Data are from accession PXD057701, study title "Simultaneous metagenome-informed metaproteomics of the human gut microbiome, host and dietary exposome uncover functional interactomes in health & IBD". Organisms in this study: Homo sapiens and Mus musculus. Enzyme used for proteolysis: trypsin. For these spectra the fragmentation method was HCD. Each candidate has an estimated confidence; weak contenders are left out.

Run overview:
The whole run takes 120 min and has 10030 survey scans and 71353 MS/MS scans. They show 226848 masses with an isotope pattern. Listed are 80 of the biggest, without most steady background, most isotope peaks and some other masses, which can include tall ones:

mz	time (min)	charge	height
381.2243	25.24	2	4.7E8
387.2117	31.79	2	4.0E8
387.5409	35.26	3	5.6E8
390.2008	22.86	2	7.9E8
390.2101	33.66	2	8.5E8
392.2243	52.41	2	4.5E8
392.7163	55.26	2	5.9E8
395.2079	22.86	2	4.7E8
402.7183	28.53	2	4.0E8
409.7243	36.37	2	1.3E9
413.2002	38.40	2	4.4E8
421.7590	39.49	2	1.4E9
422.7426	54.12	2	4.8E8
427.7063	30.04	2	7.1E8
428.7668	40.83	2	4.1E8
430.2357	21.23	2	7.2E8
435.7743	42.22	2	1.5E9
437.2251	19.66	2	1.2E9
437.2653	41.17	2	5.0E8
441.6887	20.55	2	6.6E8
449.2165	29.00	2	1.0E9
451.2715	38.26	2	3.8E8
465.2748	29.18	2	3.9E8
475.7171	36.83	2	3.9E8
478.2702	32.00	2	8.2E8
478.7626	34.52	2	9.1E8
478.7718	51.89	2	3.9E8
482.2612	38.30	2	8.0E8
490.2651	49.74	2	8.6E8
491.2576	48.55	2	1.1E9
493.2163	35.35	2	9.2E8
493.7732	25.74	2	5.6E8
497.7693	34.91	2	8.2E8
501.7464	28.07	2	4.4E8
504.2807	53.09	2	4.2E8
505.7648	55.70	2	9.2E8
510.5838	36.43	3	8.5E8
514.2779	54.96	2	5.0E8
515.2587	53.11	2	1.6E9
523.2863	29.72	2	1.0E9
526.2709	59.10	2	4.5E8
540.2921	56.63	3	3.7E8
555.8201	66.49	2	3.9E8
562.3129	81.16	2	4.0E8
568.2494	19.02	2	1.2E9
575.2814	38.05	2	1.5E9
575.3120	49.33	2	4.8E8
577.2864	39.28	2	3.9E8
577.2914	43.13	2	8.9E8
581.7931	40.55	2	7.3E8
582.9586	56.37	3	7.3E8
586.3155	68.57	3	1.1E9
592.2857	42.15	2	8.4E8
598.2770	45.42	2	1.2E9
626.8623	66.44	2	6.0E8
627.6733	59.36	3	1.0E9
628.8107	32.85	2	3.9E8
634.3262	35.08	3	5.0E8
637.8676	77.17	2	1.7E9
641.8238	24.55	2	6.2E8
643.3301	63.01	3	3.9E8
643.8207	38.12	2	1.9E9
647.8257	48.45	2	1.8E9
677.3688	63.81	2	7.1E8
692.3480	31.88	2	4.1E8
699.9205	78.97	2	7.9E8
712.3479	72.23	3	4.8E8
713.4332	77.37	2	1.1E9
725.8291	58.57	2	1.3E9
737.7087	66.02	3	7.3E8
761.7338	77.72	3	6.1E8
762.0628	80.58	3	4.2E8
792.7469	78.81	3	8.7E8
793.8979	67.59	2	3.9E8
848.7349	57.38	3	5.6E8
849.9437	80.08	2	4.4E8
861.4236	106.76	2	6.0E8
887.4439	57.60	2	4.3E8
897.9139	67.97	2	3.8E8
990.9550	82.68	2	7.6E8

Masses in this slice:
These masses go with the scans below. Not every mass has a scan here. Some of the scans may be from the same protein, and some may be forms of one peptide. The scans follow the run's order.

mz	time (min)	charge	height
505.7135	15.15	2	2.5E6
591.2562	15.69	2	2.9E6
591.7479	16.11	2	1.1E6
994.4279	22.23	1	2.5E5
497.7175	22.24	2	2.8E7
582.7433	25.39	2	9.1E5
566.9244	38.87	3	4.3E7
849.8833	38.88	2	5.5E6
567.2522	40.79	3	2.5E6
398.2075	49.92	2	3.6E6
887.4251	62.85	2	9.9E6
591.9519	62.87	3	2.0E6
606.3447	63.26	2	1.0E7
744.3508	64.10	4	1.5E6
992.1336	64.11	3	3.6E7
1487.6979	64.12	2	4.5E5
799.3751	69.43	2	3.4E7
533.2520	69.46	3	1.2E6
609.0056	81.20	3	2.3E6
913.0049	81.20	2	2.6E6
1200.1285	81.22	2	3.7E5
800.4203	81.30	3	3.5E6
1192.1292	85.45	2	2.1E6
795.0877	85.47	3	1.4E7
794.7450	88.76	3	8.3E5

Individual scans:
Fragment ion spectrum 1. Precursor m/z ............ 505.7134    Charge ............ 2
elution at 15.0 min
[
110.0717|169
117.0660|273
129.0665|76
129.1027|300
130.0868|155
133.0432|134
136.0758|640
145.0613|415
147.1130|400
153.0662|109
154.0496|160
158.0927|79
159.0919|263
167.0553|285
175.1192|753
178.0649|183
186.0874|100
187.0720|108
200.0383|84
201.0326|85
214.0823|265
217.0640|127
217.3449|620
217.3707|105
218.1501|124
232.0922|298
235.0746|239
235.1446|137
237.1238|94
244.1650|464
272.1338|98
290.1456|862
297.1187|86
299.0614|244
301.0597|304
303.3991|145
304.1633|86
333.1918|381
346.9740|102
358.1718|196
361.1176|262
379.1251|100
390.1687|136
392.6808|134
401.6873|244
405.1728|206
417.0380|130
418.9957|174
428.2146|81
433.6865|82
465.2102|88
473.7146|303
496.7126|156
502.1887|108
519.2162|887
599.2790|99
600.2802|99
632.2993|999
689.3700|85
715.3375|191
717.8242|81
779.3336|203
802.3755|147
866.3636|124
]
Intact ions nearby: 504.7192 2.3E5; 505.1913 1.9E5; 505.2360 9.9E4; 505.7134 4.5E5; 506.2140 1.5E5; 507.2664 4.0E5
Ranking:
  SGSM(ox)LNDDR (0.99)
Protein: Calcium-activated chloride channel regulator 1 (Clca1, Q9D7Z6, Mus musculus)
Annotated peaks:
[
110.0717|169 <unassigned>
117.0660|273 <a2>
129.0665|76 <unassigned>
129.1027|300 <unassigned>
130.0868|155 <unassigned>
133.0432|134 <unassigned>
136.0758|640 <unassigned>
145.0613|415 <b2>
147.1130|400 <unassigned>
153.0662|109 <unassigned>
154.0496|160 <unassigned>
158.0927|79 <y1-NH3>
159.0919|263 <unassigned>
167.0553|285 <unassigned>
175.1192|753 <y1>
178.0649|183 <unassigned>
186.0874|100 <unassigned>
187.0720|108 <unassigned>
200.0383|84 <unassigned>
201.0326|85 <unassigned>
214.0823|265 <b3-H2O>
217.0640|127 <SM(ox)-H2O internal>
217.3449|620 <unassigned>
217.3707|105 <unassigned>
218.1501|124 <unassigned>
232.0922|298 <b3>
235.0746|239 <SM(ox) internal>
235.1446|137 <unassigned>
237.1238|94 <unassigned>
244.1650|464 <unassigned>
272.1338|98 <y2-H2O>
290.1456|862 <y2>
297.1187|86 <unassigned>
299.0614|244 <unassigned>
301.0597|304 <unassigned>
303.3991|145 <unassigned>
304.1633|86 <unassigned>
333.1918|381 <unassigned>
346.9740|102 <unassigned>
358.1718|196 <y6-CH4SO(2+)>
361.1176|262 <b4-H2O>
379.1251|100 <b4>
390.1687|136 <y6(2+)>
392.6808|134 <unassigned>
401.6873|244 <y7-CH4SO(2+)>
405.1728|206 <y3>
417.0380|130 <unassigned>
418.9957|174 <unassigned>
428.2146|81 <b5-CH4SO>
433.6865|82 <y7(2+)>
465.2102|88 <unassigned>
473.7146|303 <precursor-CH4SO(2+)>
496.7126|156 <precursor-H2O(2+)>
502.1887|108 <y4-NH3>
519.2162|887 <y4>
599.2790|99 <unassigned>
600.2802|99 <unassigned>
632.2993|999 <y5>
689.3700|85 <unassigned>
715.3375|191 <y6-CH4SO>
717.8242|81 <unassigned>
779.3336|203 <y6>
802.3755|147 <unassigned>
866.3636|124 <y7>
]

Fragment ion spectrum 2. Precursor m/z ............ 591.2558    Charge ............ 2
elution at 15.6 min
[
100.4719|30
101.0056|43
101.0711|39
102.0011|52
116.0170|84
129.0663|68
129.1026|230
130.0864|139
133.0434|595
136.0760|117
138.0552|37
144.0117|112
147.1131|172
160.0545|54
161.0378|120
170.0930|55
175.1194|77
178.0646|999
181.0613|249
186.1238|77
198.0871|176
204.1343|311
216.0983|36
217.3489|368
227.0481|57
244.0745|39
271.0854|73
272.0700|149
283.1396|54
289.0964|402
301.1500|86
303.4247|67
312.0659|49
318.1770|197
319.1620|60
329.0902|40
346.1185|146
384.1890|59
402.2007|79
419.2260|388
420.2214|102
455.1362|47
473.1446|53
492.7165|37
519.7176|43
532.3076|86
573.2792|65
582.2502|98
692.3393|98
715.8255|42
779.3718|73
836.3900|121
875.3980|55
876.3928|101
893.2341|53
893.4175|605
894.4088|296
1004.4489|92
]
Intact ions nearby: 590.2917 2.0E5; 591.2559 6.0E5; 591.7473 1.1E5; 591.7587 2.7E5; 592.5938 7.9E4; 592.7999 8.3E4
Ranking:
  C(cam)QGGSC(cam)ITNGK (0.99)
Protein: Calcium-activated chloride channel regulator 1 (Clca1, Q9D7Z6, Mus musculus)
Annotated peaks:
[
100.4719|30 <unassigned>
101.0056|43 <unassigned>
101.0711|39 <imm. Q>
102.0011|52 <unassigned>
116.0170|84 <unassigned>
129.0663|68 <unassigned>
129.1026|230 <y1-H2O>
130.0864|139 <y1-NH3>
133.0434|595 <a1>
136.0760|117 <unassigned>
138.0552|37 <unassigned>
144.0117|112 <unassigned>
147.1131|172 <y1>
160.0545|54 <unassigned>
161.0378|120 <unassigned>
170.0930|55 <unassigned>
175.1194|77 <unassigned>
178.0646|999 <unassigned>
181.0613|249 <unassigned>
186.1238|77 <y2-H2O>
198.0871|176 <TN-H2O internal>
204.1343|311 <y2>
216.0983|36 <TN internal>
217.3489|368 <unassigned>
227.0481|57 <unassigned>
244.0745|39 <unassigned>
271.0854|73 <b2-H2O>
272.0700|149 <b2-NH3>
283.1396|54 <unassigned>
289.0964|402 <b2>
301.1500|86 <y3-NH3>
303.4247|67 <unassigned>
312.0659|49 <unassigned>
318.1770|197 <y3>
319.1620|60 <unassigned>
329.0902|40 <b3-NH3>
346.1185|146 <b3>
384.1890|59 <unassigned>
402.2007|79 <y4-NH3>
419.2260|388 <y4>
420.2214|102 <unassigned>
455.1362|47 <unassigned>
473.1446|53 <b5-NH3>
492.7165|37 <unassigned>
519.7176|43 <unassigned>
532.3076|86 <y5>
573.2792|65 <unassigned>
582.2502|98 <precursor-H2O(2+)>
692.3393|98 <y6>
715.8255|42 <unassigned>
779.3718|73 <y7>
836.3900|121 <y8>
875.3980|55 <y9-H2O>
876.3928|101 <y9-NH3>
893.2341|53 <unassigned>
893.4175|605 <y9>
894.4088|296 <unassigned>
1004.4489|92 <y10-NH3>
]

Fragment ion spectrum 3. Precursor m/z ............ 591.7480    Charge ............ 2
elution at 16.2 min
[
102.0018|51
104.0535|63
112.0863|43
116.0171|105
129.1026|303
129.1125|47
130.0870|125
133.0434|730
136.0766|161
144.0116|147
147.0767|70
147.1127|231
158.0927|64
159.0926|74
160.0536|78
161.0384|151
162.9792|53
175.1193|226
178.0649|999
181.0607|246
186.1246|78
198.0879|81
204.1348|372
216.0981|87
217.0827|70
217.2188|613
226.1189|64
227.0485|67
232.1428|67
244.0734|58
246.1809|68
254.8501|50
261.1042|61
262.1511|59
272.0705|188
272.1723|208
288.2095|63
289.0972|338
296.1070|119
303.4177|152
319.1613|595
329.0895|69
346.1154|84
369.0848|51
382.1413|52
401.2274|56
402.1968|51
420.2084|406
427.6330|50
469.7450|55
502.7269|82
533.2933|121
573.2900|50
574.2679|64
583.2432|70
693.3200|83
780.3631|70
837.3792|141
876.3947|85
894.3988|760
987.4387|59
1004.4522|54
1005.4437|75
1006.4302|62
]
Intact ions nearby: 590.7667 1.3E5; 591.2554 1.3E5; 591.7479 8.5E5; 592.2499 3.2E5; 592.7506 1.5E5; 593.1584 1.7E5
Against scan 2, this peptide measures about 0.98 Da heavier. The peaks in common include that scan's b2, b3, y1 and y2. Shifted by that mass: that scan's y3 to 319.1613, y4 to 420.2084, y5 to 533.2933, y6 to 693.3200, y7 to 780.3631.
Ranking:
  C(cam)QGGSC(cam)ITN(deam)GK (0.99)
Protein: Calcium-activated chloride channel regulator 1 (Clca1, Q9D7Z6, Mus musculus)
Annotated peaks:
[
102.0018|51 <unassigned>
104.0535|63 <unassigned>
112.0863|43 <unassigned>
116.0171|105 <unassigned>
129.1026|303 <y1-H2O>
129.1125|47 <unassigned>
130.0870|125 <y1-NH3>
133.0434|730 <a1>
136.0766|161 <unassigned>
144.0116|147 <unassigned>
147.0767|70 <unassigned>
147.1127|231 <y1>
158.0927|64 <unassigned>
159.0926|74 <unassigned>
160.0536|78 <unassigned>
161.0384|151 <unassigned>
162.9792|53 <unassigned>
175.1193|226 <unassigned>
178.0649|999 <unassigned>
181.0607|246 <unassigned>
186.1246|78 <y2-H2O>
198.0879|81 <unassigned>
204.1348|372 <y2>
216.0981|87 <unassigned>
217.0827|70 <TN(deam) internal>
217.2188|613 <unassigned>
226.1189|64 <unassigned>
227.0485|67 <unassigned>
232.1428|67 <unassigned>
244.0734|58 <unassigned>
246.1809|68 <unassigned>
254.8501|50 <unassigned>
261.1042|61 <a2>
262.1511|59 <unassigned>
272.0705|188 <b2-NH3>
272.1723|208 <unassigned>
288.2095|63 <unassigned>
289.0972|338 <b2>
296.1070|119 <unassigned>
303.4177|152 <unassigned>
319.1613|595 <y3>
329.0895|69 <b3-NH3>
346.1154|84 <b3>
369.0848|51 <unassigned>
382.1413|52 <unassigned>
401.2274|56 <unassigned>
402.1968|51 <y4-H2O>
420.2084|406 <y4>
427.6330|50 <unassigned>
469.7450|55 <unassigned>
502.7269|82 <y10-H2O(2+)>
533.2933|121 <y5>
573.2900|50 <unassigned>
574.2679|64 <unassigned>
583.2432|70 <precursor-NH3(2+)>
693.3200|83 <y6>
780.3631|70 <y7>
837.3792|141 <y8>
876.3947|85 <y9-H2O>
894.3988|760 <y9>
987.4387|59 <unassigned>
1004.4522|54 <y10-H2O>
1005.4437|75 <y10-NH3>
1006.4302|62 <unassigned>
]

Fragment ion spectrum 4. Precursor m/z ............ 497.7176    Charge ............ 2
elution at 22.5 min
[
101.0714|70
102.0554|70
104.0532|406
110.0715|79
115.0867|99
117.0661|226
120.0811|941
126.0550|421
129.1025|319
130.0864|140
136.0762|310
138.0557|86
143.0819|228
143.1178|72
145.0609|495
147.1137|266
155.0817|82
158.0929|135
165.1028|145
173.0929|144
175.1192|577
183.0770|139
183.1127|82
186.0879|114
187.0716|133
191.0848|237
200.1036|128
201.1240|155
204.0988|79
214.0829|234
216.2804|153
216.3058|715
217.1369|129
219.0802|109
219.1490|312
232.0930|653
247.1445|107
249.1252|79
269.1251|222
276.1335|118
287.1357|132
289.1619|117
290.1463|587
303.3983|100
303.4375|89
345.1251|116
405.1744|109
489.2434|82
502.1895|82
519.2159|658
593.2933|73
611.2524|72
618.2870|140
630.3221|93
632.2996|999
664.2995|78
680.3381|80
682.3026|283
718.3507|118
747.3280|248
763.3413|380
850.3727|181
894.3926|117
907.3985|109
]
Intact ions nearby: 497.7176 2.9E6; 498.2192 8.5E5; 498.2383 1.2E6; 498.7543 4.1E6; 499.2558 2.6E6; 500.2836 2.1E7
Relative to scan 1, the neutral mass is about 15.99 Da lighter. Shared peaks include that scan's b2, b3, y1, y2, y3, y4 and y5. Shifted by that mass: scan 1's y6 to 763.3413, y7 to 850.3727.
Ranking:
  SGSMLNDDR (0.99)
Protein: Calcium-activated chloride channel regulator 1 (Clca1, Q9D7Z6, Mus musculus)
Annotated peaks:
[
101.0714|70 <unassigned>
102.0554|70 <unassigned>
104.0532|406 <imm. M>
110.0715|79 <unassigned>
115.0867|99 <unassigned>
117.0661|226 <a2>
120.0811|941 <unassigned>
126.0550|421 <unassigned>
129.1025|319 <unassigned>
130.0864|140 <unassigned>
136.0762|310 <unassigned>
138.0557|86 <unassigned>
143.0819|228 <unassigned>
143.1178|72 <unassigned>
145.0609|495 <b2>
147.1137|266 <unassigned>
155.0817|82 <unassigned>
158.0929|135 <y1-NH3>
165.1028|145 <unassigned>
173.0929|144 <unassigned>
175.1192|577 <y1>
183.0770|139 <unassigned>
183.1127|82 <unassigned>
186.0879|114 <unassigned>
187.0716|133 <unassigned>
191.0848|237 <SM-CO internal>
200.1036|128 <unassigned>
201.1240|155 <unassigned>
204.0988|79 <a3>
214.0829|234 <b3-H2O>
216.2804|153 <unassigned>
216.3058|715 <unassigned>
217.1369|129 <unassigned>
219.0802|109 <SM internal>
219.1490|312 <unassigned>
232.0930|653 <b3>
247.1445|107 <unassigned>
249.1252|79 <unassigned>
269.1251|222 <unassigned>
276.1335|118 <unassigned>
287.1357|132 <unassigned>
289.1619|117 <unassigned>
290.1463|587 <y2>
303.3983|100 <unassigned>
303.4375|89 <unassigned>
345.1251|116 <b4-H2O>
405.1744|109 <y3>
489.2434|82 <unassigned>
502.1895|82 <y4-NH3>
519.2159|658 <y4>
593.2933|73 <unassigned>
611.2524|72 <unassigned>
618.2870|140 <unassigned>
630.3221|93 <unassigned>
632.2996|999 <y5>
664.2995|78 <unassigned>
680.3381|80 <unassigned>
682.3026|283 <unassigned>
718.3507|118 <unassigned>
747.3280|248 <unassigned>
763.3413|380 <y6>
850.3727|181 <y7>
894.3926|117 <unassigned>
907.3985|109 <y8>
]

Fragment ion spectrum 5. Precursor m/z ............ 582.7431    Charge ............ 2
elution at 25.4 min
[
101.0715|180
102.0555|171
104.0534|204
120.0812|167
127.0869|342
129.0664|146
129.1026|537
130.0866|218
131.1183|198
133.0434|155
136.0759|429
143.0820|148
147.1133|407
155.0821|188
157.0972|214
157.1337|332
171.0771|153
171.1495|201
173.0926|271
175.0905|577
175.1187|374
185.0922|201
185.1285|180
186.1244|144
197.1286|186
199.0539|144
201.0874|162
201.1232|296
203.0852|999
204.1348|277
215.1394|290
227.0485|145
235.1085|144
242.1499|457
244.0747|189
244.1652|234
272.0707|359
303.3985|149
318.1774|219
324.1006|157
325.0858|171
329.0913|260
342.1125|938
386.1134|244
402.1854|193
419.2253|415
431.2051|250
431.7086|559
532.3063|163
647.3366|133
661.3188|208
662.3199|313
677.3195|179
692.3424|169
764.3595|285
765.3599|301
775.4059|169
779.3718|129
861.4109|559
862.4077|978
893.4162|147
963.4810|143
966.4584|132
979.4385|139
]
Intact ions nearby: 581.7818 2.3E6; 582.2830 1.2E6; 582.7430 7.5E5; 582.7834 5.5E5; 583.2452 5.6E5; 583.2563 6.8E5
Compared with scan 2, the neutral mass is about 17.03 Da lighter. Recurring here: that scan's y1, y2, y3, y4, y5, y6, y7 and y9. Shifted by that mass: that scan's b2 to 272.0707, b3 to 329.0913.
Ranking:
  C(cam)Q(-nh3)GGSC(cam)ITNGK (0.90)
Protein: Calcium-activated chloride channel regulator 1 (Clca1, Q9D7Z6, Mus musculus)
Annotated peaks:
[
101.0715|180 <unassigned>
102.0555|171 <unassigned>
104.0534|204 <unassigned>
120.0812|167 <unassigned>
127.0869|342 <unassigned>
129.0664|146 <unassigned>
129.1026|537 <y1-H2O>
130.0866|218 <y1-NH3>
131.1183|198 <unassigned>
133.0434|155 <a1>
136.0759|429 <unassigned>
143.0820|148 <unassigned>
147.1133|407 <y1>
155.0821|188 <unassigned>
157.0972|214 <unassigned>
157.1337|332 <unassigned>
171.0771|153 <unassigned>
171.1495|201 <unassigned>
173.0926|271 <unassigned>
175.0905|577 <unassigned>
175.1187|374 <unassigned>
185.0922|201 <unassigned>
185.1285|180 <unassigned>
186.1244|144 <y2-H2O>
197.1286|186 <unassigned>
199.0539|144 <unassigned>
201.0874|162 <unassigned>
201.1232|296 <unassigned>
203.0852|999 <unassigned>
204.1348|277 <y2>
215.1394|290 <unassigned>
227.0485|145 <unassigned>
235.1085|144 <unassigned>
242.1499|457 <unassigned>
244.0747|189 <a2>
244.1652|234 <unassigned>
272.0707|359 <b2>
303.3985|149 <unassigned>
318.1774|219 <y3>
324.1006|157 <unassigned>
325.0858|171 <unassigned>
329.0913|260 <b3>
342.1125|938 <unassigned>
386.1134|244 <b4>
402.1854|193 <unassigned>
419.2253|415 <y4>
431.2051|250 <unassigned>
431.7086|559 <unassigned>
532.3063|163 <y5>
647.3366|133 <unassigned>
661.3188|208 <unassigned>
662.3199|313 <unassigned>
677.3195|179 <unassigned>
692.3424|169 <y6>
764.3595|285 <unassigned>
765.3599|301 <unassigned>
775.4059|169 <unassigned>
779.3718|129 <y7>
861.4109|559 <unassigned>
862.4077|978 <unassigned>
893.4162|147 <y9>
963.4810|143 <unassigned>
966.4584|132 <unassigned>
979.4385|139 <unassigned>
]

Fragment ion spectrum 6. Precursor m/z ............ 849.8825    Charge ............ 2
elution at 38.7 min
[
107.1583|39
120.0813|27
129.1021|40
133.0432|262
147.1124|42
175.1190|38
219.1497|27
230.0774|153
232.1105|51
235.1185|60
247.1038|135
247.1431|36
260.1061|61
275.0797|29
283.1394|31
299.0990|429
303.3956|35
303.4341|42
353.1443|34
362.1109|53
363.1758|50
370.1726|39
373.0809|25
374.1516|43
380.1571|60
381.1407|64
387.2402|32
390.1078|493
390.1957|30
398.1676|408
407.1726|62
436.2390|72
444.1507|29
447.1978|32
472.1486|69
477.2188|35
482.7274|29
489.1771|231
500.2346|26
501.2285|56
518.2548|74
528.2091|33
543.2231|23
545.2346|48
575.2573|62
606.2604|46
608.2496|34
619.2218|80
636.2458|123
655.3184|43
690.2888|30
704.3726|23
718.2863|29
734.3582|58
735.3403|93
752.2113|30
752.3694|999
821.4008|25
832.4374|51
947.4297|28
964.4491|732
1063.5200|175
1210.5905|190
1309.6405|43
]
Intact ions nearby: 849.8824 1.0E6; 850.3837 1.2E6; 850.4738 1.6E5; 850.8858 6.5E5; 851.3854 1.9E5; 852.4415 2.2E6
Ranking:
  DNC(cam)VFVPDPHQNEK (0.99)
Protein: Calcium-activated chloride channel regulator 1 (Clca1, Q9D7Z6, Mus musculus)
Annotated peaks:
[
107.1583|39 <unassigned>
120.0813|27 <imm. F>
129.1021|40 <y1-H2O>
133.0432|262 <imm. C(cam)>
147.1124|42 <y1>
175.1190|38 <unassigned>
219.1497|27 <VF-CO internal>
230.0774|153 <b2>
232.1105|51 <C(cam)V-CO internal>
235.1185|60 <PH internal>
247.1038|135 <unassigned>
247.1431|36 <VF internal>
260.1061|61 <C(cam)V internal>
275.0797|29 <NC(cam) internal>
283.1394|31 <unassigned>
299.0990|429 <unassigned>
303.3956|35 <unassigned>
303.4341|42 <unassigned>
353.1443|34 <unassigned>
362.1109|53 <a3>
363.1758|50 <PHQ internal>
370.1726|39 <unassigned>
373.0809|25 <b3-NH3>
374.1516|43 <NC(cam)V internal>
380.1571|60 <unassigned>
381.1407|64 <unassigned>
387.2402|32 <unassigned>
390.1078|493 <b3>
390.1957|30 <y3>
398.1676|408 <unassigned>
407.1726|62 <C(cam)VF internal>
436.2390|72 <unassigned>
444.1507|29 <unassigned>
447.1978|32 <PDPH internal>
472.1486|69 <b4-NH3>
477.2188|35 <PHQN internal>
482.7274|29 <y8(2+)>
489.1771|231 <b4>
500.2346|26 <unassigned>
501.2285|56 <y4-NH3>
518.2548|74 <y4>
528.2091|33 <unassigned>
543.2231|23 <unassigned>
545.2346|48 <unassigned>
575.2573|62 <PDPHQ internal>
606.2604|46 <PHQNE internal>
608.2496|34 <a5>
619.2218|80 <b5-NH3>
636.2458|123 <b5>
655.3184|43 <y5>
690.2888|30 <unassigned>
704.3726|23 <unassigned>
718.2863|29 <b6-NH3>
734.3582|58 <y6-H2O>
735.3403|93 <y12(2+)>
752.2113|30 <unassigned>
752.3694|999 <y6>
821.4008|25 <unassigned>
832.4374|51 <unassigned>
947.4297|28 <y8-NH3>
964.4491|732 <y8>
1063.5200|175 <y9>
1210.5905|190 <y10>
1309.6405|43 <y11>
]

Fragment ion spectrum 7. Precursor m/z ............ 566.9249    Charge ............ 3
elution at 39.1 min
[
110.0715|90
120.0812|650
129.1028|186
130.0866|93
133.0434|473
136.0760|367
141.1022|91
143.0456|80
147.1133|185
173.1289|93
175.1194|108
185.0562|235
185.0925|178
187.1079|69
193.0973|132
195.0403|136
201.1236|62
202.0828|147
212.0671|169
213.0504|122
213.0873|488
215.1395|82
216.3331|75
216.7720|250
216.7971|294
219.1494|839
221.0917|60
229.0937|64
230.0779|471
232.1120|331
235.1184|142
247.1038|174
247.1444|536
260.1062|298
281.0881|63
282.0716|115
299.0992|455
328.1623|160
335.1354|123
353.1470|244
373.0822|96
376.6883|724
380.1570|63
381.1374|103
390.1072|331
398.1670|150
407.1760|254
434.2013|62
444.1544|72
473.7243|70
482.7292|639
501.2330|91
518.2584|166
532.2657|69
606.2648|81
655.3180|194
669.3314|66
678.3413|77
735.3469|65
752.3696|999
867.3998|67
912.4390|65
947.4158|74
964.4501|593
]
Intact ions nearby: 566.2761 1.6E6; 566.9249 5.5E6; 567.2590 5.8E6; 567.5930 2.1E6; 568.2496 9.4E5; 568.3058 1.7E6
Same neutral mass as scan 6, in a different charge state and at about the same time. Recurring here: scan 6's b3, y1, y4, y5, y6, y8, y8(2+) and y12(2+).
Ranking:
  DNC(cam)VFVPDPHQNEK (0.99)
Protein: Calcium-activated chloride channel regulator 1 (Clca1, Q9D7Z6, Mus musculus)
Annotated peaks:
[
110.0715|90 <imm. H>
120.0812|650 <imm. F>
129.1028|186 <y1-H2O>
130.0866|93 <y1-NH3>
133.0434|473 <imm. C(cam)>
136.0760|367 <unassigned>
141.1022|91 <unassigned>
143.0456|80 <unassigned>
147.1133|185 <y1>
173.1289|93 <unassigned>
175.1194|108 <unassigned>
185.0562|235 <unassigned>
185.0925|178 <PD-CO internal>
187.1079|69 <unassigned>
193.0973|132 <unassigned>
195.0403|136 <unassigned>
201.1236|62 <unassigned>
202.0828|147 <a2>
212.0671|169 <b2-H2O>
213.0504|122 <b2-NH3>
213.0873|488 <PD internal>
215.1395|82 <unassigned>
216.3331|75 <unassigned>
216.7720|250 <unassigned>
216.7971|294 <unassigned>
219.1494|839 <VF-CO internal>
221.0917|60 <unassigned>
229.0937|64 <unassigned>
230.0779|471 <b2>
232.1120|331 <C(cam)V-CO internal>
235.1184|142 <PH internal>
247.1038|174 <unassigned>
247.1444|536 <VF internal>
260.1062|298 <C(cam)V internal>
281.0881|63 <unassigned>
282.0716|115 <unassigned>
299.0992|455 <unassigned>
328.1623|160 <y5(2+)>
335.1354|123 <unassigned>
353.1470|244 <unassigned>
373.0822|96 <b3-NH3>
376.6883|724 <y6(2+)>
380.1570|63 <unassigned>
381.1374|103 <unassigned>
390.1072|331 <b3>
398.1670|150 <unassigned>
407.1760|254 <C(cam)VF internal>
434.2013|62 <y7(2+)>
444.1544|72 <unassigned>
473.7243|70 <y8-H2O(2+)>
482.7292|639 <y8(2+)>
501.2330|91 <y4-NH3>
518.2584|166 <y4>
532.2657|69 <y9(2+)>
606.2648|81 <PHQNE internal>
655.3180|194 <y5>
669.3314|66 <unassigned>
678.3413|77 <unassigned>
735.3469|65 <y12(2+)>
752.3696|999 <y6>
867.3998|67 <y7>
912.4390|65 <unassigned>
947.4158|74 <y8-NH3>
964.4501|593 <y8>
]

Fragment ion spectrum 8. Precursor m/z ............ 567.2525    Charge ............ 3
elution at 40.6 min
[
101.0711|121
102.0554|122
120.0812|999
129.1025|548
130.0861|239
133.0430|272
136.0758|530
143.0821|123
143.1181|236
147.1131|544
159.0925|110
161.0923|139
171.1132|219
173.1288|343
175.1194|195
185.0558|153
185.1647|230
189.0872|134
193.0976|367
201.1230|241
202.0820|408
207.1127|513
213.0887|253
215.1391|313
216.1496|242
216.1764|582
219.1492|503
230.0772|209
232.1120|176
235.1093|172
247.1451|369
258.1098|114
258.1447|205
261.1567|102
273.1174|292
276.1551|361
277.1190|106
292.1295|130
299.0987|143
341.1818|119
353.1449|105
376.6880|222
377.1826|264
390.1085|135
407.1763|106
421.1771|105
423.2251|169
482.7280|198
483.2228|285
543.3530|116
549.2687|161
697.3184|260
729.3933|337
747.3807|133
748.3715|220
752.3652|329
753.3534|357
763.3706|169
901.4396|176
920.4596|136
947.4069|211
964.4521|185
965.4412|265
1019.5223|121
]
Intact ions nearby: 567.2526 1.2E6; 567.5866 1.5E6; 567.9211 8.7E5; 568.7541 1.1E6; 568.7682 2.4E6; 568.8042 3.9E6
Relative to scan 7, this peptide measures about 0.98 Da heavier. Shared peaks include scan 7's b2, b3 and y1. Moved by the same mass, divided by the ion's charge: that scan's y6 to 753.3534, y6(2+) to 377.1826, y8 to 965.4412, y8(2+) to 483.2228.
Ranking:
  DNC(cam)VFVPDPHQN(deam)EK (0.75)
Protein: Calcium-activated chloride channel regulator 1 (Clca1, Q9D7Z6, Mus musculus), if the peptide is right
Annotated peaks:
[
101.0711|121 <imm. Q>
102.0554|122 <imm. E>
120.0812|999 <imm. F>
129.1025|548 <y1-H2O>
130.0861|239 <y1-NH3>
133.0430|272 <imm. C(cam)>
136.0758|530 <unassigned>
143.0821|123 <unassigned>
143.1181|236 <unassigned>
147.1131|544 <y1>
159.0925|110 <unassigned>
161.0923|139 <unassigned>
171.1132|219 <unassigned>
173.1288|343 <unassigned>
175.1194|195 <unassigned>
185.0558|153 <unassigned>
185.1647|230 <unassigned>
189.0872|134 <unassigned>
193.0976|367 <unassigned>
201.1230|241 <unassigned>
202.0820|408 <a2>
207.1127|513 <unassigned>
213.0887|253 <unassigned>
215.1391|313 <unassigned>
216.1496|242 <unassigned>
216.1764|582 <unassigned>
219.1492|503 <unassigned>
230.0772|209 <b2>
232.1120|176 <unassigned>
235.1093|172 <unassigned>
247.1451|369 <unassigned>
258.1098|114 <unassigned>
258.1447|205 <y2-H2O>
261.1567|102 <unassigned>
273.1174|292 <unassigned>
276.1551|361 <y2>
277.1190|106 <unassigned>
292.1295|130 <unassigned>
299.0987|143 <unassigned>
341.1818|119 <unassigned>
353.1449|105 <unassigned>
376.6880|222 <unassigned>
377.1826|264 <y6(2+)>
390.1085|135 <b3>
407.1763|106 <C(cam)VF internal>
421.1771|105 <unassigned>
423.2251|169 <unassigned>
482.7280|198 <unassigned>
483.2228|285 <y8(2+)>
543.3530|116 <unassigned>
549.2687|161 <unassigned>
697.3184|260 <unassigned>
729.3933|337 <unassigned>
747.3807|133 <unassigned>
748.3715|220 <unassigned>
752.3652|329 <unassigned>
753.3534|357 <y6>
763.3706|169 <unassigned>
901.4396|176 <unassigned>
920.4596|136 <unassigned>
947.4069|211 <b8>
964.4521|185 <unassigned>
965.4412|265 <y8>
1019.5223|121 <unassigned>
]

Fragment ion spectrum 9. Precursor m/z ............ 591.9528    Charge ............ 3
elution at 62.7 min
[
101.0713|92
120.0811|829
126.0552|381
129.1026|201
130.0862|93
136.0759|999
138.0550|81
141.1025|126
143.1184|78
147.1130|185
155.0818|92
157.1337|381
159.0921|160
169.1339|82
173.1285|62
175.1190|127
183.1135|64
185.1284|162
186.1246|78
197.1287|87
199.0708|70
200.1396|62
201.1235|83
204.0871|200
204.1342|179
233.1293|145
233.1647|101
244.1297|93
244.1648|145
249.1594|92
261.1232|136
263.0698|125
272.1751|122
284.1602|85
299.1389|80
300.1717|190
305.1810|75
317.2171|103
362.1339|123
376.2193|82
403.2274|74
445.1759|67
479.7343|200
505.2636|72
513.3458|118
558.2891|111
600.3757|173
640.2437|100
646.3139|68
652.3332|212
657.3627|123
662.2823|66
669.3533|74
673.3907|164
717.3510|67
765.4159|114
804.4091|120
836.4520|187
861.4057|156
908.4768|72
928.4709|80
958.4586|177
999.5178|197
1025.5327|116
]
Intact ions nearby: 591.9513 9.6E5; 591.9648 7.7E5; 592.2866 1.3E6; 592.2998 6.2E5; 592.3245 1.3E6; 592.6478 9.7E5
Ranking:
  DM(ox)VTQASPYLFEATGK (0.99)
Protein: Calcium-activated chloride channel regulator 1 (Clca1, Q9D7Z6, Mus musculus)
Annotated peaks:
[
101.0713|92 <imm. Q>
120.0811|829 <imm. F>
126.0552|381 <unassigned>
129.1026|201 <y1-H2O>
130.0862|93 <y1-NH3>
136.0759|999 <imm. Y>
138.0550|81 <unassigned>
141.1025|126 <unassigned>
143.1184|78 <unassigned>
147.1130|185 <y1>
155.0818|92 <unassigned>
157.1337|381 <unassigned>
159.0921|160 <unassigned>
169.1339|82 <unassigned>
173.1285|62 <unassigned>
175.1190|127 <unassigned>
183.1135|64 <unassigned>
185.1284|162 <unassigned>
186.1246|78 <y2-H2O>
197.1287|87 <unassigned>
199.0708|70 <b2-CH4SO>
200.1396|62 <unassigned>
201.1235|83 <unassigned>
204.0871|200 <unassigned>
204.1342|179 <y2>
233.1293|145 <unassigned>
233.1647|101 <unassigned>
244.1297|93 <y5-H2O(2+)>
244.1648|145 <unassigned>
249.1594|92 <unassigned>
261.1232|136 <unassigned>
263.0698|125 <b2>
272.1751|122 <unassigned>
284.1602|85 <unassigned>
299.1389|80 <unassigned>
300.1717|190 <unassigned>
305.1810|75 <y3>
317.2171|103 <unassigned>
362.1339|123 <unassigned>
376.2193|82 <y4>
403.2274|74 <unassigned>
445.1759|67 <b4-H2O>
479.7343|200 <unassigned>
505.2636|72 <y5>
513.3458|118 <unassigned>
558.2891|111 <unassigned>
600.3757|173 <unassigned>
640.2437|100 <unassigned>
646.3139|68 <unassigned>
652.3332|212 <y6>
657.3627|123 <unassigned>
662.2823|66 <b6>
669.3533|74 <unassigned>
673.3907|164 <unassigned>
717.3510|67 <unassigned>
765.4159|114 <y7>
804.4091|120 <unassigned>
836.4520|187 <unassigned>
861.4057|156 <unassigned>
908.4768|72 <unassigned>
928.4709|80 <y8>
958.4586|177 <unassigned>
999.5178|197 <unassigned>
1025.5327|116 <y9>
]

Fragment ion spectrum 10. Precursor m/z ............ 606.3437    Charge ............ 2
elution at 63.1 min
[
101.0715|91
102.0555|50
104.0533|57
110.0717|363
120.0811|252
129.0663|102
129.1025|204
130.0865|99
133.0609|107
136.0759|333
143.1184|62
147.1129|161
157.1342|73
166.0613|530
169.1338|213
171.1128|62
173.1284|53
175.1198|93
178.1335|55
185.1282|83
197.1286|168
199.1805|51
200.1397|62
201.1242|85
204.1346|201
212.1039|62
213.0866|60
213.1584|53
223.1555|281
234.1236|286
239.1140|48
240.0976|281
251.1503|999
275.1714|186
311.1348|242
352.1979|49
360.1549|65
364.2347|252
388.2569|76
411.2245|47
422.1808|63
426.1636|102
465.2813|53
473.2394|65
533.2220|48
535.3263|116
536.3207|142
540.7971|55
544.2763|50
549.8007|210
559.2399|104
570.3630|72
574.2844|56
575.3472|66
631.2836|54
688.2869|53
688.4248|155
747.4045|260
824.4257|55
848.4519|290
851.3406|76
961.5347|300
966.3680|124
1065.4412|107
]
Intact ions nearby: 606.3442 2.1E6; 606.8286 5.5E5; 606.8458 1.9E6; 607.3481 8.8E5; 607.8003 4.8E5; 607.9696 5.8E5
Ranking:
  IHLTPDFLAGK (0.70)
  IHLTPDFIAGK (0.30)
Leucine and isoleucine cannot be told apart here.
Protein: Calcium-activated chloride channel regulator 1 (Clca1, Q9D7Z6, Mus musculus)
Annotated peaks (first sequence):
[
101.0715|91 <AG-CO internal>
102.0555|50 <unassigned>
104.0533|57 <unassigned>
110.0717|363 <imm. H>
120.0811|252 <imm. F>
129.0663|102 <AG internal>
129.1025|204 <y1-H2O>
130.0865|99 <y1-NH3>
133.0609|107 <unassigned>
136.0759|333 <unassigned>
143.1184|62 <unassigned>
147.1129|161 <y1>
157.1342|73 <LA-CO internal>
166.0613|530 <unassigned>
169.1338|213 <unassigned>
171.1128|62 <unassigned>
173.1284|53 <unassigned>
175.1198|93 <unassigned>
178.1335|55 <unassigned>
185.1282|83 <LA internal>
197.1286|168 <unassigned>
199.1805|51 <unassigned>
200.1397|62 <unassigned>
201.1242|85 <unassigned>
204.1346|201 <y2>
212.1039|62 <unassigned>
213.0866|60 <PD internal>
213.1584|53 <unassigned>
223.1555|281 <a2>
234.1236|286 <unassigned>
239.1140|48 <unassigned>
240.0976|281 <unassigned>
251.1503|999 <b2>
275.1714|186 <y3>
311.1348|242 <unassigned>
352.1979|49 <HLT internal>
360.1549|65 <PDF internal>
364.2347|252 <b3>
388.2569|76 <y4>
411.2245|47 <unassigned>
422.1808|63 <unassigned>
426.1636|102 <unassigned>
465.2813|53 <b4>
473.2394|65 <PDFL internal>
533.2220|48 <unassigned>
535.3263|116 <y5>
536.3207|142 <unassigned>
540.7971|55 <y10-H2O(2+)>
544.2763|50 <PDFLA internal>
549.8007|210 <y10(2+)>
559.2399|104 <unassigned>
570.3630|72 <unassigned>
574.2844|56 <unassigned>
575.3472|66 <unassigned>
631.2836|54 <unassigned>
688.2869|53 <unassigned>
688.4248|155 <unassigned>
747.4045|260 <y7>
824.4257|55 <b7>
848.4519|290 <y8>
851.3406|76 <unassigned>
961.5347|300 <y9>
966.3680|124 <unassigned>
1065.4412|107 <unassigned>
]

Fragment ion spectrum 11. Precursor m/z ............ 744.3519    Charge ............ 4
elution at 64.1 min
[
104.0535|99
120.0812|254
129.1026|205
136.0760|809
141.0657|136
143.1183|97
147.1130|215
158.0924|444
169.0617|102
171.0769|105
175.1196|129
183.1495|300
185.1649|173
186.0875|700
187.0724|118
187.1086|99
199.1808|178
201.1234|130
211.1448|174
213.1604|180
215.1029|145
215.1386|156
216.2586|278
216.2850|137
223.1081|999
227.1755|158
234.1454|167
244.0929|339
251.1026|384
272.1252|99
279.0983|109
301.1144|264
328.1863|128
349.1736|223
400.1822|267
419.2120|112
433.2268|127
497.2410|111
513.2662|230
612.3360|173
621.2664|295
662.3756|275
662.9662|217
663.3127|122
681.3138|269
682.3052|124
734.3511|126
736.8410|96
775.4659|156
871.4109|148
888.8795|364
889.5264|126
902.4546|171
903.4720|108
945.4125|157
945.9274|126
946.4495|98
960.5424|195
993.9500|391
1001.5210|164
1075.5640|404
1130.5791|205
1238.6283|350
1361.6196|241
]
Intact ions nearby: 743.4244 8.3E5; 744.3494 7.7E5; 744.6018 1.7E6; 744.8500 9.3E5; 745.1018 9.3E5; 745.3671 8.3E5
Ranking:
  NADVLVSTTSPLGNDEPYTEHIGAC(cam)GEK (0.90)
Protein: Calcium-activated chloride channel regulator 1 (Clca1, Q9D7Z6, Mus musculus)
Annotated peaks:
[
104.0535|99 <unassigned>
120.0812|254 <unassigned>
129.1026|205 <y1-H2O>
136.0760|809 <imm. Y>
141.0657|136 <unassigned>
143.1183|97 <unassigned>
147.1130|215 <y1>
158.0924|444 <a2>
169.0617|102 <b2-NH3>
171.0769|105 <unassigned>
175.1196|129 <unassigned>
183.1495|300 <PL-CO internal>
185.1649|173 <VL-CO internal>
186.0875|700 <b2>
187.0724|118 <AD internal>
187.1086|99 <VS internal>
199.1808|178 <unassigned>
201.1234|130 <unassigned>
211.1448|174 <PL internal>
213.1604|180 <VL internal>
215.1029|145 <DV internal>
215.1386|156 <unassigned>
216.2586|278 <unassigned>
216.2850|137 <unassigned>
223.1081|999 <unassigned>
227.1755|158 <unassigned>
234.1454|167 <unassigned>
244.0929|339 <unassigned>
251.1026|384 <unassigned>
272.1252|99 <unassigned>
279.0983|109 <unassigned>
301.1144|264 <b3>
328.1863|128 <DVL internal>
349.1736|223 <unassigned>
400.1822|267 <b4>
419.2120|112 <unassigned>
433.2268|127 <unassigned>
497.2410|111 <unassigned>
513.2662|230 <b5>
612.3360|173 <b6>
621.2664|295 <y6>
662.3756|275 <unassigned>
662.9662|217 <y18(3+)>
663.3127|122 <unassigned>
681.3138|269 <y12(2+)>
682.3052|124 <unassigned>
734.3511|126 <y7>
736.8410|96 <unassigned>
775.4659|156 <unassigned>
871.4109|148 <y8>
888.8795|364 <y16(2+)>
889.5264|126 <unassigned>
902.4546|171 <unassigned>
903.4720|108 <unassigned>
945.4125|157 <y17(2+)>
945.9274|126 <unassigned>
946.4495|98 <unassigned>
960.5424|195 <unassigned>
993.9500|391 <y18(2+)>
1001.5210|164 <unassigned>
1075.5640|404 <unassigned>
1130.5791|205 <unassigned>
1238.6283|350 <b13-NH3>
1361.6196|241 <y12>
]

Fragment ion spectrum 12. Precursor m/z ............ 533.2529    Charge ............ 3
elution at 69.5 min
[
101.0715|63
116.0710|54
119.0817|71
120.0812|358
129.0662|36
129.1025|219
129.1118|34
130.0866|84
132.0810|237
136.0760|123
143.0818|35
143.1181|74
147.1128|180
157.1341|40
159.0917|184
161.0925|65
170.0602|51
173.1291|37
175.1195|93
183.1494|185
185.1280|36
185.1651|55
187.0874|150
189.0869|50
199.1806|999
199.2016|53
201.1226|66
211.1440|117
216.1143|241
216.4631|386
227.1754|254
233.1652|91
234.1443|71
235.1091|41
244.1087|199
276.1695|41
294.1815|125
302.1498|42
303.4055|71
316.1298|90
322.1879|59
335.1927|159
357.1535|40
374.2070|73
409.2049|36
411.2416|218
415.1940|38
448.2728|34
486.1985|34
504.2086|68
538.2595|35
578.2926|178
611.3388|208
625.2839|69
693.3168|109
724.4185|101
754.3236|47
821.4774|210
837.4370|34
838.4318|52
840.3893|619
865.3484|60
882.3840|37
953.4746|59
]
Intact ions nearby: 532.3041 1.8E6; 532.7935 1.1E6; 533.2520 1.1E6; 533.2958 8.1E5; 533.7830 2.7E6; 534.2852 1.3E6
Ranking:
  STWEVIQESEDFK (0.99)
Protein: Calcium-activated chloride channel regulator 1 (Clca1, Q9D7Z6, Mus musculus)
Annotated peaks:
[
101.0715|63 <imm. Q>
116.0710|54 <unassigned>
119.0817|71 <unassigned>
120.0812|358 <imm. F>
129.0662|36 <unassigned>
129.1025|219 <y1-H2O>
129.1118|34 <unassigned>
130.0866|84 <y1-NH3>
132.0810|237 <unassigned>
136.0760|123 <unassigned>
143.0818|35 <unassigned>
143.1181|74 <unassigned>
147.1128|180 <y1>
157.1341|40 <unassigned>
159.0917|184 <imm. W>
161.0925|65 <a2>
170.0602|51 <unassigned>
173.1291|37 <unassigned>
175.1195|93 <unassigned>
183.1494|185 <unassigned>
185.1280|36 <unassigned>
185.1651|55 <unassigned>
187.0874|150 <unassigned>
189.0869|50 <b2>
199.1806|999 <unassigned>
199.2016|53 <unassigned>
201.1226|66 <unassigned>
211.1440|117 <unassigned>
216.1143|241 <unassigned>
216.4631|386 <unassigned>
227.1754|254 <unassigned>
233.1652|91 <unassigned>
234.1443|71 <unassigned>
235.1091|41 <unassigned>
244.1087|199 <unassigned>
276.1695|41 <y2-H2O>
294.1815|125 <y2>
302.1498|42 <unassigned>
303.4055|71 <unassigned>
316.1298|90 <unassigned>
322.1879|59 <unassigned>
335.1927|159 <unassigned>
357.1535|40 <b3-H2O>
374.2070|73 <unassigned>
409.2049|36 <y3>
411.2416|218 <unassigned>
415.1940|38 <unassigned>
448.2728|34 <unassigned>
486.1985|34 <b4-H2O>
504.2086|68 <b4>
538.2595|35 <unassigned>
578.2926|178 <unassigned>
611.3388|208 <unassigned>
625.2839|69 <y5>
693.3168|109 <unassigned>
724.4185|101 <unassigned>
754.3236|47 <y6>
821.4774|210 <unassigned>
837.4370|34 <unassigned>
838.4318|52 <unassigned>
840.3893|619 <unassigned>
865.3484|60 <unassigned>
882.3840|37 <y7>
953.4746|59 <unassigned>
]

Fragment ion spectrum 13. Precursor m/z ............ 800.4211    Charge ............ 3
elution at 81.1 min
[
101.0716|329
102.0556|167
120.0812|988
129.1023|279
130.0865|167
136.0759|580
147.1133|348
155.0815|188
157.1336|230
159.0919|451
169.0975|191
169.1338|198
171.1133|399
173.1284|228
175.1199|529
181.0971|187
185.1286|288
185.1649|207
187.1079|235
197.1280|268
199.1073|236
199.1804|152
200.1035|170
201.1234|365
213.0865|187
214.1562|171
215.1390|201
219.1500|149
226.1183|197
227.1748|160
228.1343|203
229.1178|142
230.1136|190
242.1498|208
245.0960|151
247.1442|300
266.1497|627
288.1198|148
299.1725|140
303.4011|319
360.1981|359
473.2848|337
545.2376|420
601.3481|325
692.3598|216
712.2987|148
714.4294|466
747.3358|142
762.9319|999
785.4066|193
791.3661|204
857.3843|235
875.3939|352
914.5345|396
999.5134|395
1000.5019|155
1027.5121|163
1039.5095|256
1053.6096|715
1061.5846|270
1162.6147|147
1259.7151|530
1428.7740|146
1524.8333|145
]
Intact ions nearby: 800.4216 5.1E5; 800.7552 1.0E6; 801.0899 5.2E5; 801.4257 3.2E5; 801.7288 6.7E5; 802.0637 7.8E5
Ranking:
  QTTPM(ox)TAQPPAPTFSLLQIGQR (0.90)
Protein: Calcium-activated chloride channel regulator 1 (Clca1, Q9D7Z6, Mus musculus)
Annotated peaks:
[
101.0716|329 <a1>
102.0556|167 <unassigned>
120.0812|988 <imm. F>
129.1023|279 <unassigned>
130.0865|167 <unassigned>
136.0759|580 <unassigned>
147.1133|348 <unassigned>
155.0815|188 <unassigned>
157.1336|230 <unassigned>
159.0919|451 <unassigned>
169.0975|191 <unassigned>
169.1338|198 <unassigned>
171.1133|399 <unassigned>
173.1284|228 <unassigned>
175.1199|529 <y1>
181.0971|187 <unassigned>
185.1286|288 <unassigned>
185.1649|207 <unassigned>
187.1079|235 <unassigned>
197.1280|268 <unassigned>
199.1073|236 <unassigned>
199.1804|152 <unassigned>
200.1035|170 <unassigned>
201.1234|365 <unassigned>
213.0865|187 <b2-NH3>
214.1562|171 <unassigned>
215.1390|201 <unassigned>
219.1500|149 <unassigned>
226.1183|197 <unassigned>
227.1748|160 <unassigned>
228.1343|203 <unassigned>
229.1178|142 <unassigned>
230.1136|190 <b2>
242.1498|208 <unassigned>
245.0960|151 <unassigned>
247.1442|300 <unassigned>
266.1497|627 <PPA internal>
288.1198|148 <unassigned>
299.1725|140 <QIG internal>
303.4011|319 <unassigned>
360.1981|359 <y3>
473.2848|337 <y4>
545.2376|420 <PM(ox)TAQ internal>
601.3481|325 <y5>
692.3598|216 <unassigned>
712.2987|148 <unassigned>
714.4294|466 <y6>
747.3358|142 <b7>
762.9319|999 <y14(2+)>
785.4066|193 <unassigned>
791.3661|204 <unassigned>
857.3843|235 <b8-H2O>
875.3939|352 <b8>
914.5345|396 <y8>
999.5134|395 <unassigned>
1000.5019|155 <unassigned>
1027.5121|163 <unassigned>
1039.5095|256 <unassigned>
1053.6096|715 <unassigned>
1061.5846|270 <unassigned>
1162.6147|147 <unassigned>
1259.7151|530 <y11>
1428.7740|146 <unassigned>
1524.8333|145 <y14>
]

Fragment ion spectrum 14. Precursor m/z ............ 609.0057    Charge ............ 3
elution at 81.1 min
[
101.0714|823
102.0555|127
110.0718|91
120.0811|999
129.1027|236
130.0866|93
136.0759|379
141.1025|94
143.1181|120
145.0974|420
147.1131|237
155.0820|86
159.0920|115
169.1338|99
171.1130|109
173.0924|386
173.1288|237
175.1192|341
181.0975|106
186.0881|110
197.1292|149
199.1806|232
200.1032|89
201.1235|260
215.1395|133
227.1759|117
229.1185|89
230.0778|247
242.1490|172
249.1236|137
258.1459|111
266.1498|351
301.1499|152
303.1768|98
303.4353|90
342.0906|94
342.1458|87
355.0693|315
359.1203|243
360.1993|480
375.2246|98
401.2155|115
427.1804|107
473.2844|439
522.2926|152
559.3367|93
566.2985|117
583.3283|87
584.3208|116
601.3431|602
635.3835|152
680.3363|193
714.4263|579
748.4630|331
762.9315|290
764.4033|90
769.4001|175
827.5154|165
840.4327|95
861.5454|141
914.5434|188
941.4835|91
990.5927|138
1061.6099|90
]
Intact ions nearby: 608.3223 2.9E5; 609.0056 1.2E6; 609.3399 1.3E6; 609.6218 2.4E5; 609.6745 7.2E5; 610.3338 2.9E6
Against scan 13, the neutral mass is about 574.25 Da lighter. Recurring here: scan 13's y1, y3, y4, y5, y6, y8 and y14(2+). Moved by the same mass: that scan's b7 to 173.0924 (b2 here), b8 to 301.1499 (b3 here).
Ranking:
  TAQPPAPTFSLLQIGQR (0.99)
Protein: Calcium-activated chloride channel regulator 1 (Clca1, Q9D7Z6, Mus musculus)
Annotated peaks:
[
101.0714|823 <imm. Q>
102.0555|127 <unassigned>
110.0718|91 <unassigned>
120.0811|999 <imm. F>
129.1027|236 <unassigned>
130.0866|93 <unassigned>
136.0759|379 <unassigned>
141.1025|94 <unassigned>
143.1181|120 <IG-CO internal>
145.0974|420 <a2>
147.1131|237 <unassigned>
155.0820|86 <b2-H2O>
159.0920|115 <unassigned>
169.1338|99 <unassigned>
171.1130|109 <IG internal>
173.0924|386 <b2>
173.1288|237 <SL-CO internal>
175.1192|341 <y1>
181.0975|106 <unassigned>
186.0881|110 <GQ internal>
197.1292|149 <unassigned>
199.1806|232 <LL-CO internal>
200.1032|89 <AQ internal>
201.1235|260 <SL internal>
215.1395|133 <unassigned>
227.1759|117 <LL internal>
229.1185|89 <unassigned>
230.0778|247 <unassigned>
242.1490|172 <LQ internal>
249.1236|137 <TF internal>
258.1459|111 <unassigned>
266.1498|351 <PPA internal>
301.1499|152 <b3>
303.1768|98 <y2>
303.4353|90 <unassigned>
342.0906|94 <unassigned>
342.1458|87 <unassigned>
355.0693|315 <unassigned>
359.1203|243 <unassigned>
360.1993|480 <y3>
375.2246|98 <unassigned>
401.2155|115 <unassigned>
427.1804|107 <unassigned>
473.2844|439 <y4>
522.2926|152 <unassigned>
559.3367|93 <unassigned>
566.2985|117 <b6>
583.3283|87 <unassigned>
584.3208|116 <y5-NH3>
601.3431|602 <y5>
635.3835|152 <unassigned>
680.3363|193 <unassigned>
714.4263|579 <y6>
748.4630|331 <unassigned>
762.9315|290 <y14(2+)>
764.4033|90 <unassigned>
769.4001|175 <unassigned>
827.5154|165 <y7>
840.4327|95 <unassigned>
861.5454|141 <unassigned>
914.5434|188 <y8>
941.4835|91 <unassigned>
990.5927|138 <unassigned>
1061.6099|90 <y9>
]

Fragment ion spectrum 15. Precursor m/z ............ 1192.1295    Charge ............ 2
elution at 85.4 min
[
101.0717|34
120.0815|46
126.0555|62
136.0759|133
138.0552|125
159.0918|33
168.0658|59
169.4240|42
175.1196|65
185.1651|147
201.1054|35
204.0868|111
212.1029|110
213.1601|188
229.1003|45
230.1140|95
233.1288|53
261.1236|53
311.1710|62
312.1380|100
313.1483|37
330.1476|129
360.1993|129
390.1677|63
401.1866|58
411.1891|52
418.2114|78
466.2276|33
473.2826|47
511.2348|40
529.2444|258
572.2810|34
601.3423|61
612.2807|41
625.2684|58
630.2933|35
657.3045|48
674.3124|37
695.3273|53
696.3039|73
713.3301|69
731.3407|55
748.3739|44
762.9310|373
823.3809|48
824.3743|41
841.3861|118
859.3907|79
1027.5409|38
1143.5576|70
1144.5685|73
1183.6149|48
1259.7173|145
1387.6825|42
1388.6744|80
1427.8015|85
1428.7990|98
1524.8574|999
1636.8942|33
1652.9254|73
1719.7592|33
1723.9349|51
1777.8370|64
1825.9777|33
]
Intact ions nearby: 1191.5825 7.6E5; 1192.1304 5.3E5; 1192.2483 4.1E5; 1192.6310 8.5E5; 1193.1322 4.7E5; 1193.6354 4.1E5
Relative to scan 13, this peptide measures about 16.00 Da lighter. Shared peaks include scan 13's b2, y1, y3, y4, y5, y11, y14 and y14(2+). Shifted by that mass: that scan's b7 to 731.3407, b8 to 859.3907.
Ranking:
  QTTPMTAQPPAPTFSLLQIGQR (0.90)
Protein: Calcium-activated chloride channel regulator 1 (Clca1, Q9D7Z6, Mus musculus)
Annotated peaks:
[
101.0717|34 <a1>
120.0815|46 <imm. F>
126.0555|62 <unassigned>
136.0759|133 <unassigned>
138.0552|125 <unassigned>
159.0918|33 <unassigned>
168.0658|59 <unassigned>
169.4240|42 <unassigned>
175.1196|65 <y1>
185.1651|147 <unassigned>
201.1054|35 <PM-CO internal>
204.0868|111 <unassigned>
212.1029|110 <b2-H2O>
213.1601|188 <unassigned>
229.1003|45 <PM internal>
230.1140|95 <b2>
233.1288|53 <unassigned>
261.1236|53 <unassigned>
311.1710|62 <unassigned>
312.1380|100 <TPM-H2O internal>
313.1483|37 <b3-H2O>
330.1476|129 <TPM internal>
360.1993|129 <y3>
390.1677|63 <unassigned>
401.1866|58 <PMTA internal>
411.1891|52 <b4-NH3>
418.2114|78 <unassigned>
466.2276|33 <unassigned>
473.2826|47 <y4>
511.2348|40 <unassigned>
529.2444|258 <PMTAQ internal>
572.2810|34 <unassigned>
601.3423|61 <y5>
612.2807|41 <unassigned>
625.2684|58 <unassigned>
630.2933|35 <unassigned>
657.3045|48 <unassigned>
674.3124|37 <unassigned>
695.3273|53 <unassigned>
696.3039|73 <unassigned>
713.3301|69 <b7-H2O>
731.3407|55 <b7>
748.3739|44 <unassigned>
762.9310|373 <y14(2+)>
823.3809|48 <unassigned>
824.3743|41 <unassigned>
841.3861|118 <b8-H2O>
859.3907|79 <b8>
1027.5409|38 <unassigned>
1143.5576|70 <unassigned>
1144.5685|73 <unassigned>
1183.6149|48 <precursor-NH3(2+)>
1259.7173|145 <y11>
1387.6825|42 <unassigned>
1388.6744|80 <unassigned>
1427.8015|85 <y13>
1428.7990|98 <y13 isotope>
1524.8574|999 <y14>
1636.8942|33 <unassigned>
1652.9254|73 <y15>
1719.7592|33 <unassigned>
1723.9349|51 <y16>
1777.8370|64 <unassigned>
1825.9777|33 <unassigned>
]

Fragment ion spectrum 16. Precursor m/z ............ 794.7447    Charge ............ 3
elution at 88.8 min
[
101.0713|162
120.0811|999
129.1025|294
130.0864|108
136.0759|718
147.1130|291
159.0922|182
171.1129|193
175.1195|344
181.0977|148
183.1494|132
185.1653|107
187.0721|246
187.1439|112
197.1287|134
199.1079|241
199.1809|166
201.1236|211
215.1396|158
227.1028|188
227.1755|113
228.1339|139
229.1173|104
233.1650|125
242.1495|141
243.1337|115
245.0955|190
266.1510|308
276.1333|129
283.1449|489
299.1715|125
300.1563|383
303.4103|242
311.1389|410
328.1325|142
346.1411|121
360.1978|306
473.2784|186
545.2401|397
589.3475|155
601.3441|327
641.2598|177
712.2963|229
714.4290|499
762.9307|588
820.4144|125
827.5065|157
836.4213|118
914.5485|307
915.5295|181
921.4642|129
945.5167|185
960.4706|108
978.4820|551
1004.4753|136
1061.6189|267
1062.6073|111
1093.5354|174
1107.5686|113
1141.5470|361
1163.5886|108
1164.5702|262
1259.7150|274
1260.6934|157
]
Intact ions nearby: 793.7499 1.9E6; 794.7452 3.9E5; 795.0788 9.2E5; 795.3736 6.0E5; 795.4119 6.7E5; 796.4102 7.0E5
Relative to scan 13, the neutral mass is about 17.03 Da lighter. Shared peaks include scan 13's y1, y3, y4, y5, y6, y8, y11 and y14(2+).
Ranking:
  (pyro)-QTTPM(ox)TAQPPAPTFSLLQIGQR (0.90)
Protein: Calcium-activated chloride channel regulator 1 (Clca1, Q9D7Z6, Mus musculus)
Annotated peaks:
[
101.0713|162 <imm. Q>
120.0811|999 <imm. F>
129.1025|294 <unassigned>
130.0864|108 <unassigned>
136.0759|718 <unassigned>
147.1130|291 <unassigned>
159.0922|182 <unassigned>
171.1129|193 <unassigned>
175.1195|344 <y1>
181.0977|148 <unassigned>
183.1494|132 <unassigned>
185.1653|107 <unassigned>
187.0721|246 <unassigned>
187.1439|112 <unassigned>
197.1287|134 <unassigned>
199.1079|241 <unassigned>
199.1809|166 <unassigned>
201.1236|211 <unassigned>
215.1396|158 <unassigned>
227.1028|188 <unassigned>
227.1755|113 <unassigned>
228.1339|139 <unassigned>
229.1173|104 <unassigned>
233.1650|125 <unassigned>
242.1495|141 <unassigned>
243.1337|115 <unassigned>
245.0955|190 <unassigned>
266.1510|308 <PPA internal>
276.1333|129 <unassigned>
283.1449|489 <unassigned>
299.1715|125 <QIG internal>
300.1563|383 <TTP internal>
303.4103|242 <unassigned>
311.1389|410 <unassigned>
328.1325|142 <unassigned>
346.1411|121 <unassigned>
360.1978|306 <y3>
473.2784|186 <y4>
545.2401|397 <PM(ox)TAQ internal>
589.3475|155 <unassigned>
601.3441|327 <y5>
641.2598|177 <b6-H2O>
712.2963|229 <b7-H2O>
714.4290|499 <y6>
762.9307|588 <y14(2+)>
820.4144|125 <unassigned>
827.5065|157 <y7>
836.4213|118 <unassigned>
914.5485|307 <y8>
915.5295|181 <unassigned>
921.4642|129 <unassigned>
945.5167|185 <unassigned>
960.4706|108 <unassigned>
978.4820|551 <unassigned>
1004.4753|136 <unassigned>
1061.6189|267 <y9>
1062.6073|111 <unassigned>
1093.5354|174 <unassigned>
1107.5686|113 <unassigned>
1141.5470|361 <unassigned>
1163.5886|108 <unassigned>
1164.5702|262 <unassigned>
1259.7150|274 <y11>
1260.6934|157 <unassigned>
]

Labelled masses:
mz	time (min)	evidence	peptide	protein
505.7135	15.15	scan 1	SGSM(ox)LNDDR	Clca1
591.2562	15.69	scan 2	C(cam)QGGSC(cam)ITNGK	Clca1
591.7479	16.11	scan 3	C(cam)QGGSC(cam)ITN(deam)GK	Clca1
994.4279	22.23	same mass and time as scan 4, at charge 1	SGSMLNDDR	Clca1
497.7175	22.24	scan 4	SGSMLNDDR	Clca1
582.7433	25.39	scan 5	C(cam)Q(-nh3)GGSC(cam)ITNGK	Clca1
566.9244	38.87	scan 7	DNC(cam)VFVPDPHQNEK	Clca1
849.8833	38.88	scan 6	DNC(cam)VFVPDPHQNEK	Clca1
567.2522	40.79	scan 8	DNC(cam)VFVPDPHQN(deam)EK (uncertain)	Clca1, if the peptide is right
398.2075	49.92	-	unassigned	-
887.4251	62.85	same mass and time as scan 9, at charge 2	DM(ox)VTQASPYLFEATGK	Clca1
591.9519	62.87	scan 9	DM(ox)VTQASPYLFEATGK	Clca1
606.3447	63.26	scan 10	IHLTPDFLAGK (I or L uncertain)	Clca1
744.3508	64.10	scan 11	NADVLVSTTSPLGNDEPYTEHIGAC(cam)GEK	Clca1
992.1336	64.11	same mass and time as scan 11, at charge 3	NADVLVSTTSPLGNDEPYTEHIGAC(cam)GEK	Clca1
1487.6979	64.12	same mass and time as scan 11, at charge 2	NADVLVSTTSPLGNDEPYTEHIGAC(cam)GEK	Clca1
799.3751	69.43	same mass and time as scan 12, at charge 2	STWEVIQESEDFK	Clca1
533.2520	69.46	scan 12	STWEVIQESEDFK	Clca1
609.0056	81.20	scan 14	TAQPPAPTFSLLQIGQR	Clca1
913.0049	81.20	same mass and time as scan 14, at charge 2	TAQPPAPTFSLLQIGQR	Clca1
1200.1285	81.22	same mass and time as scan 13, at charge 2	QTTPM(ox)TAQPPAPTFSLLQIGQR	Clca1
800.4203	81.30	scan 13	QTTPM(ox)TAQPPAPTFSLLQIGQR	Clca1
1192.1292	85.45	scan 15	QTTPMTAQPPAPTFSLLQIGQR	Clca1
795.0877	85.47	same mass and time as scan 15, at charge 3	QTTPMTAQPPAPTFSLLQIGQR	Clca1
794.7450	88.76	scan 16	(pyro)-QTTPM(ox)TAQPPAPTFSLLQIGQR	Clca1

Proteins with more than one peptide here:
- Scans 1, 2, 3, 4, 5, 6, 7, 9, 10, 11, 12, 13, 14, 15 and 16: 9 peptides of Calcium-activated chloride channel regulator 1 (Clca1, Q9D7Z6, Mus musculus). These scans cover residues 55-70, 101-128, 132-142, 200-210, 222-235, 272-306 and 315-323 of its 913 residues. Scan 8 may belong here too.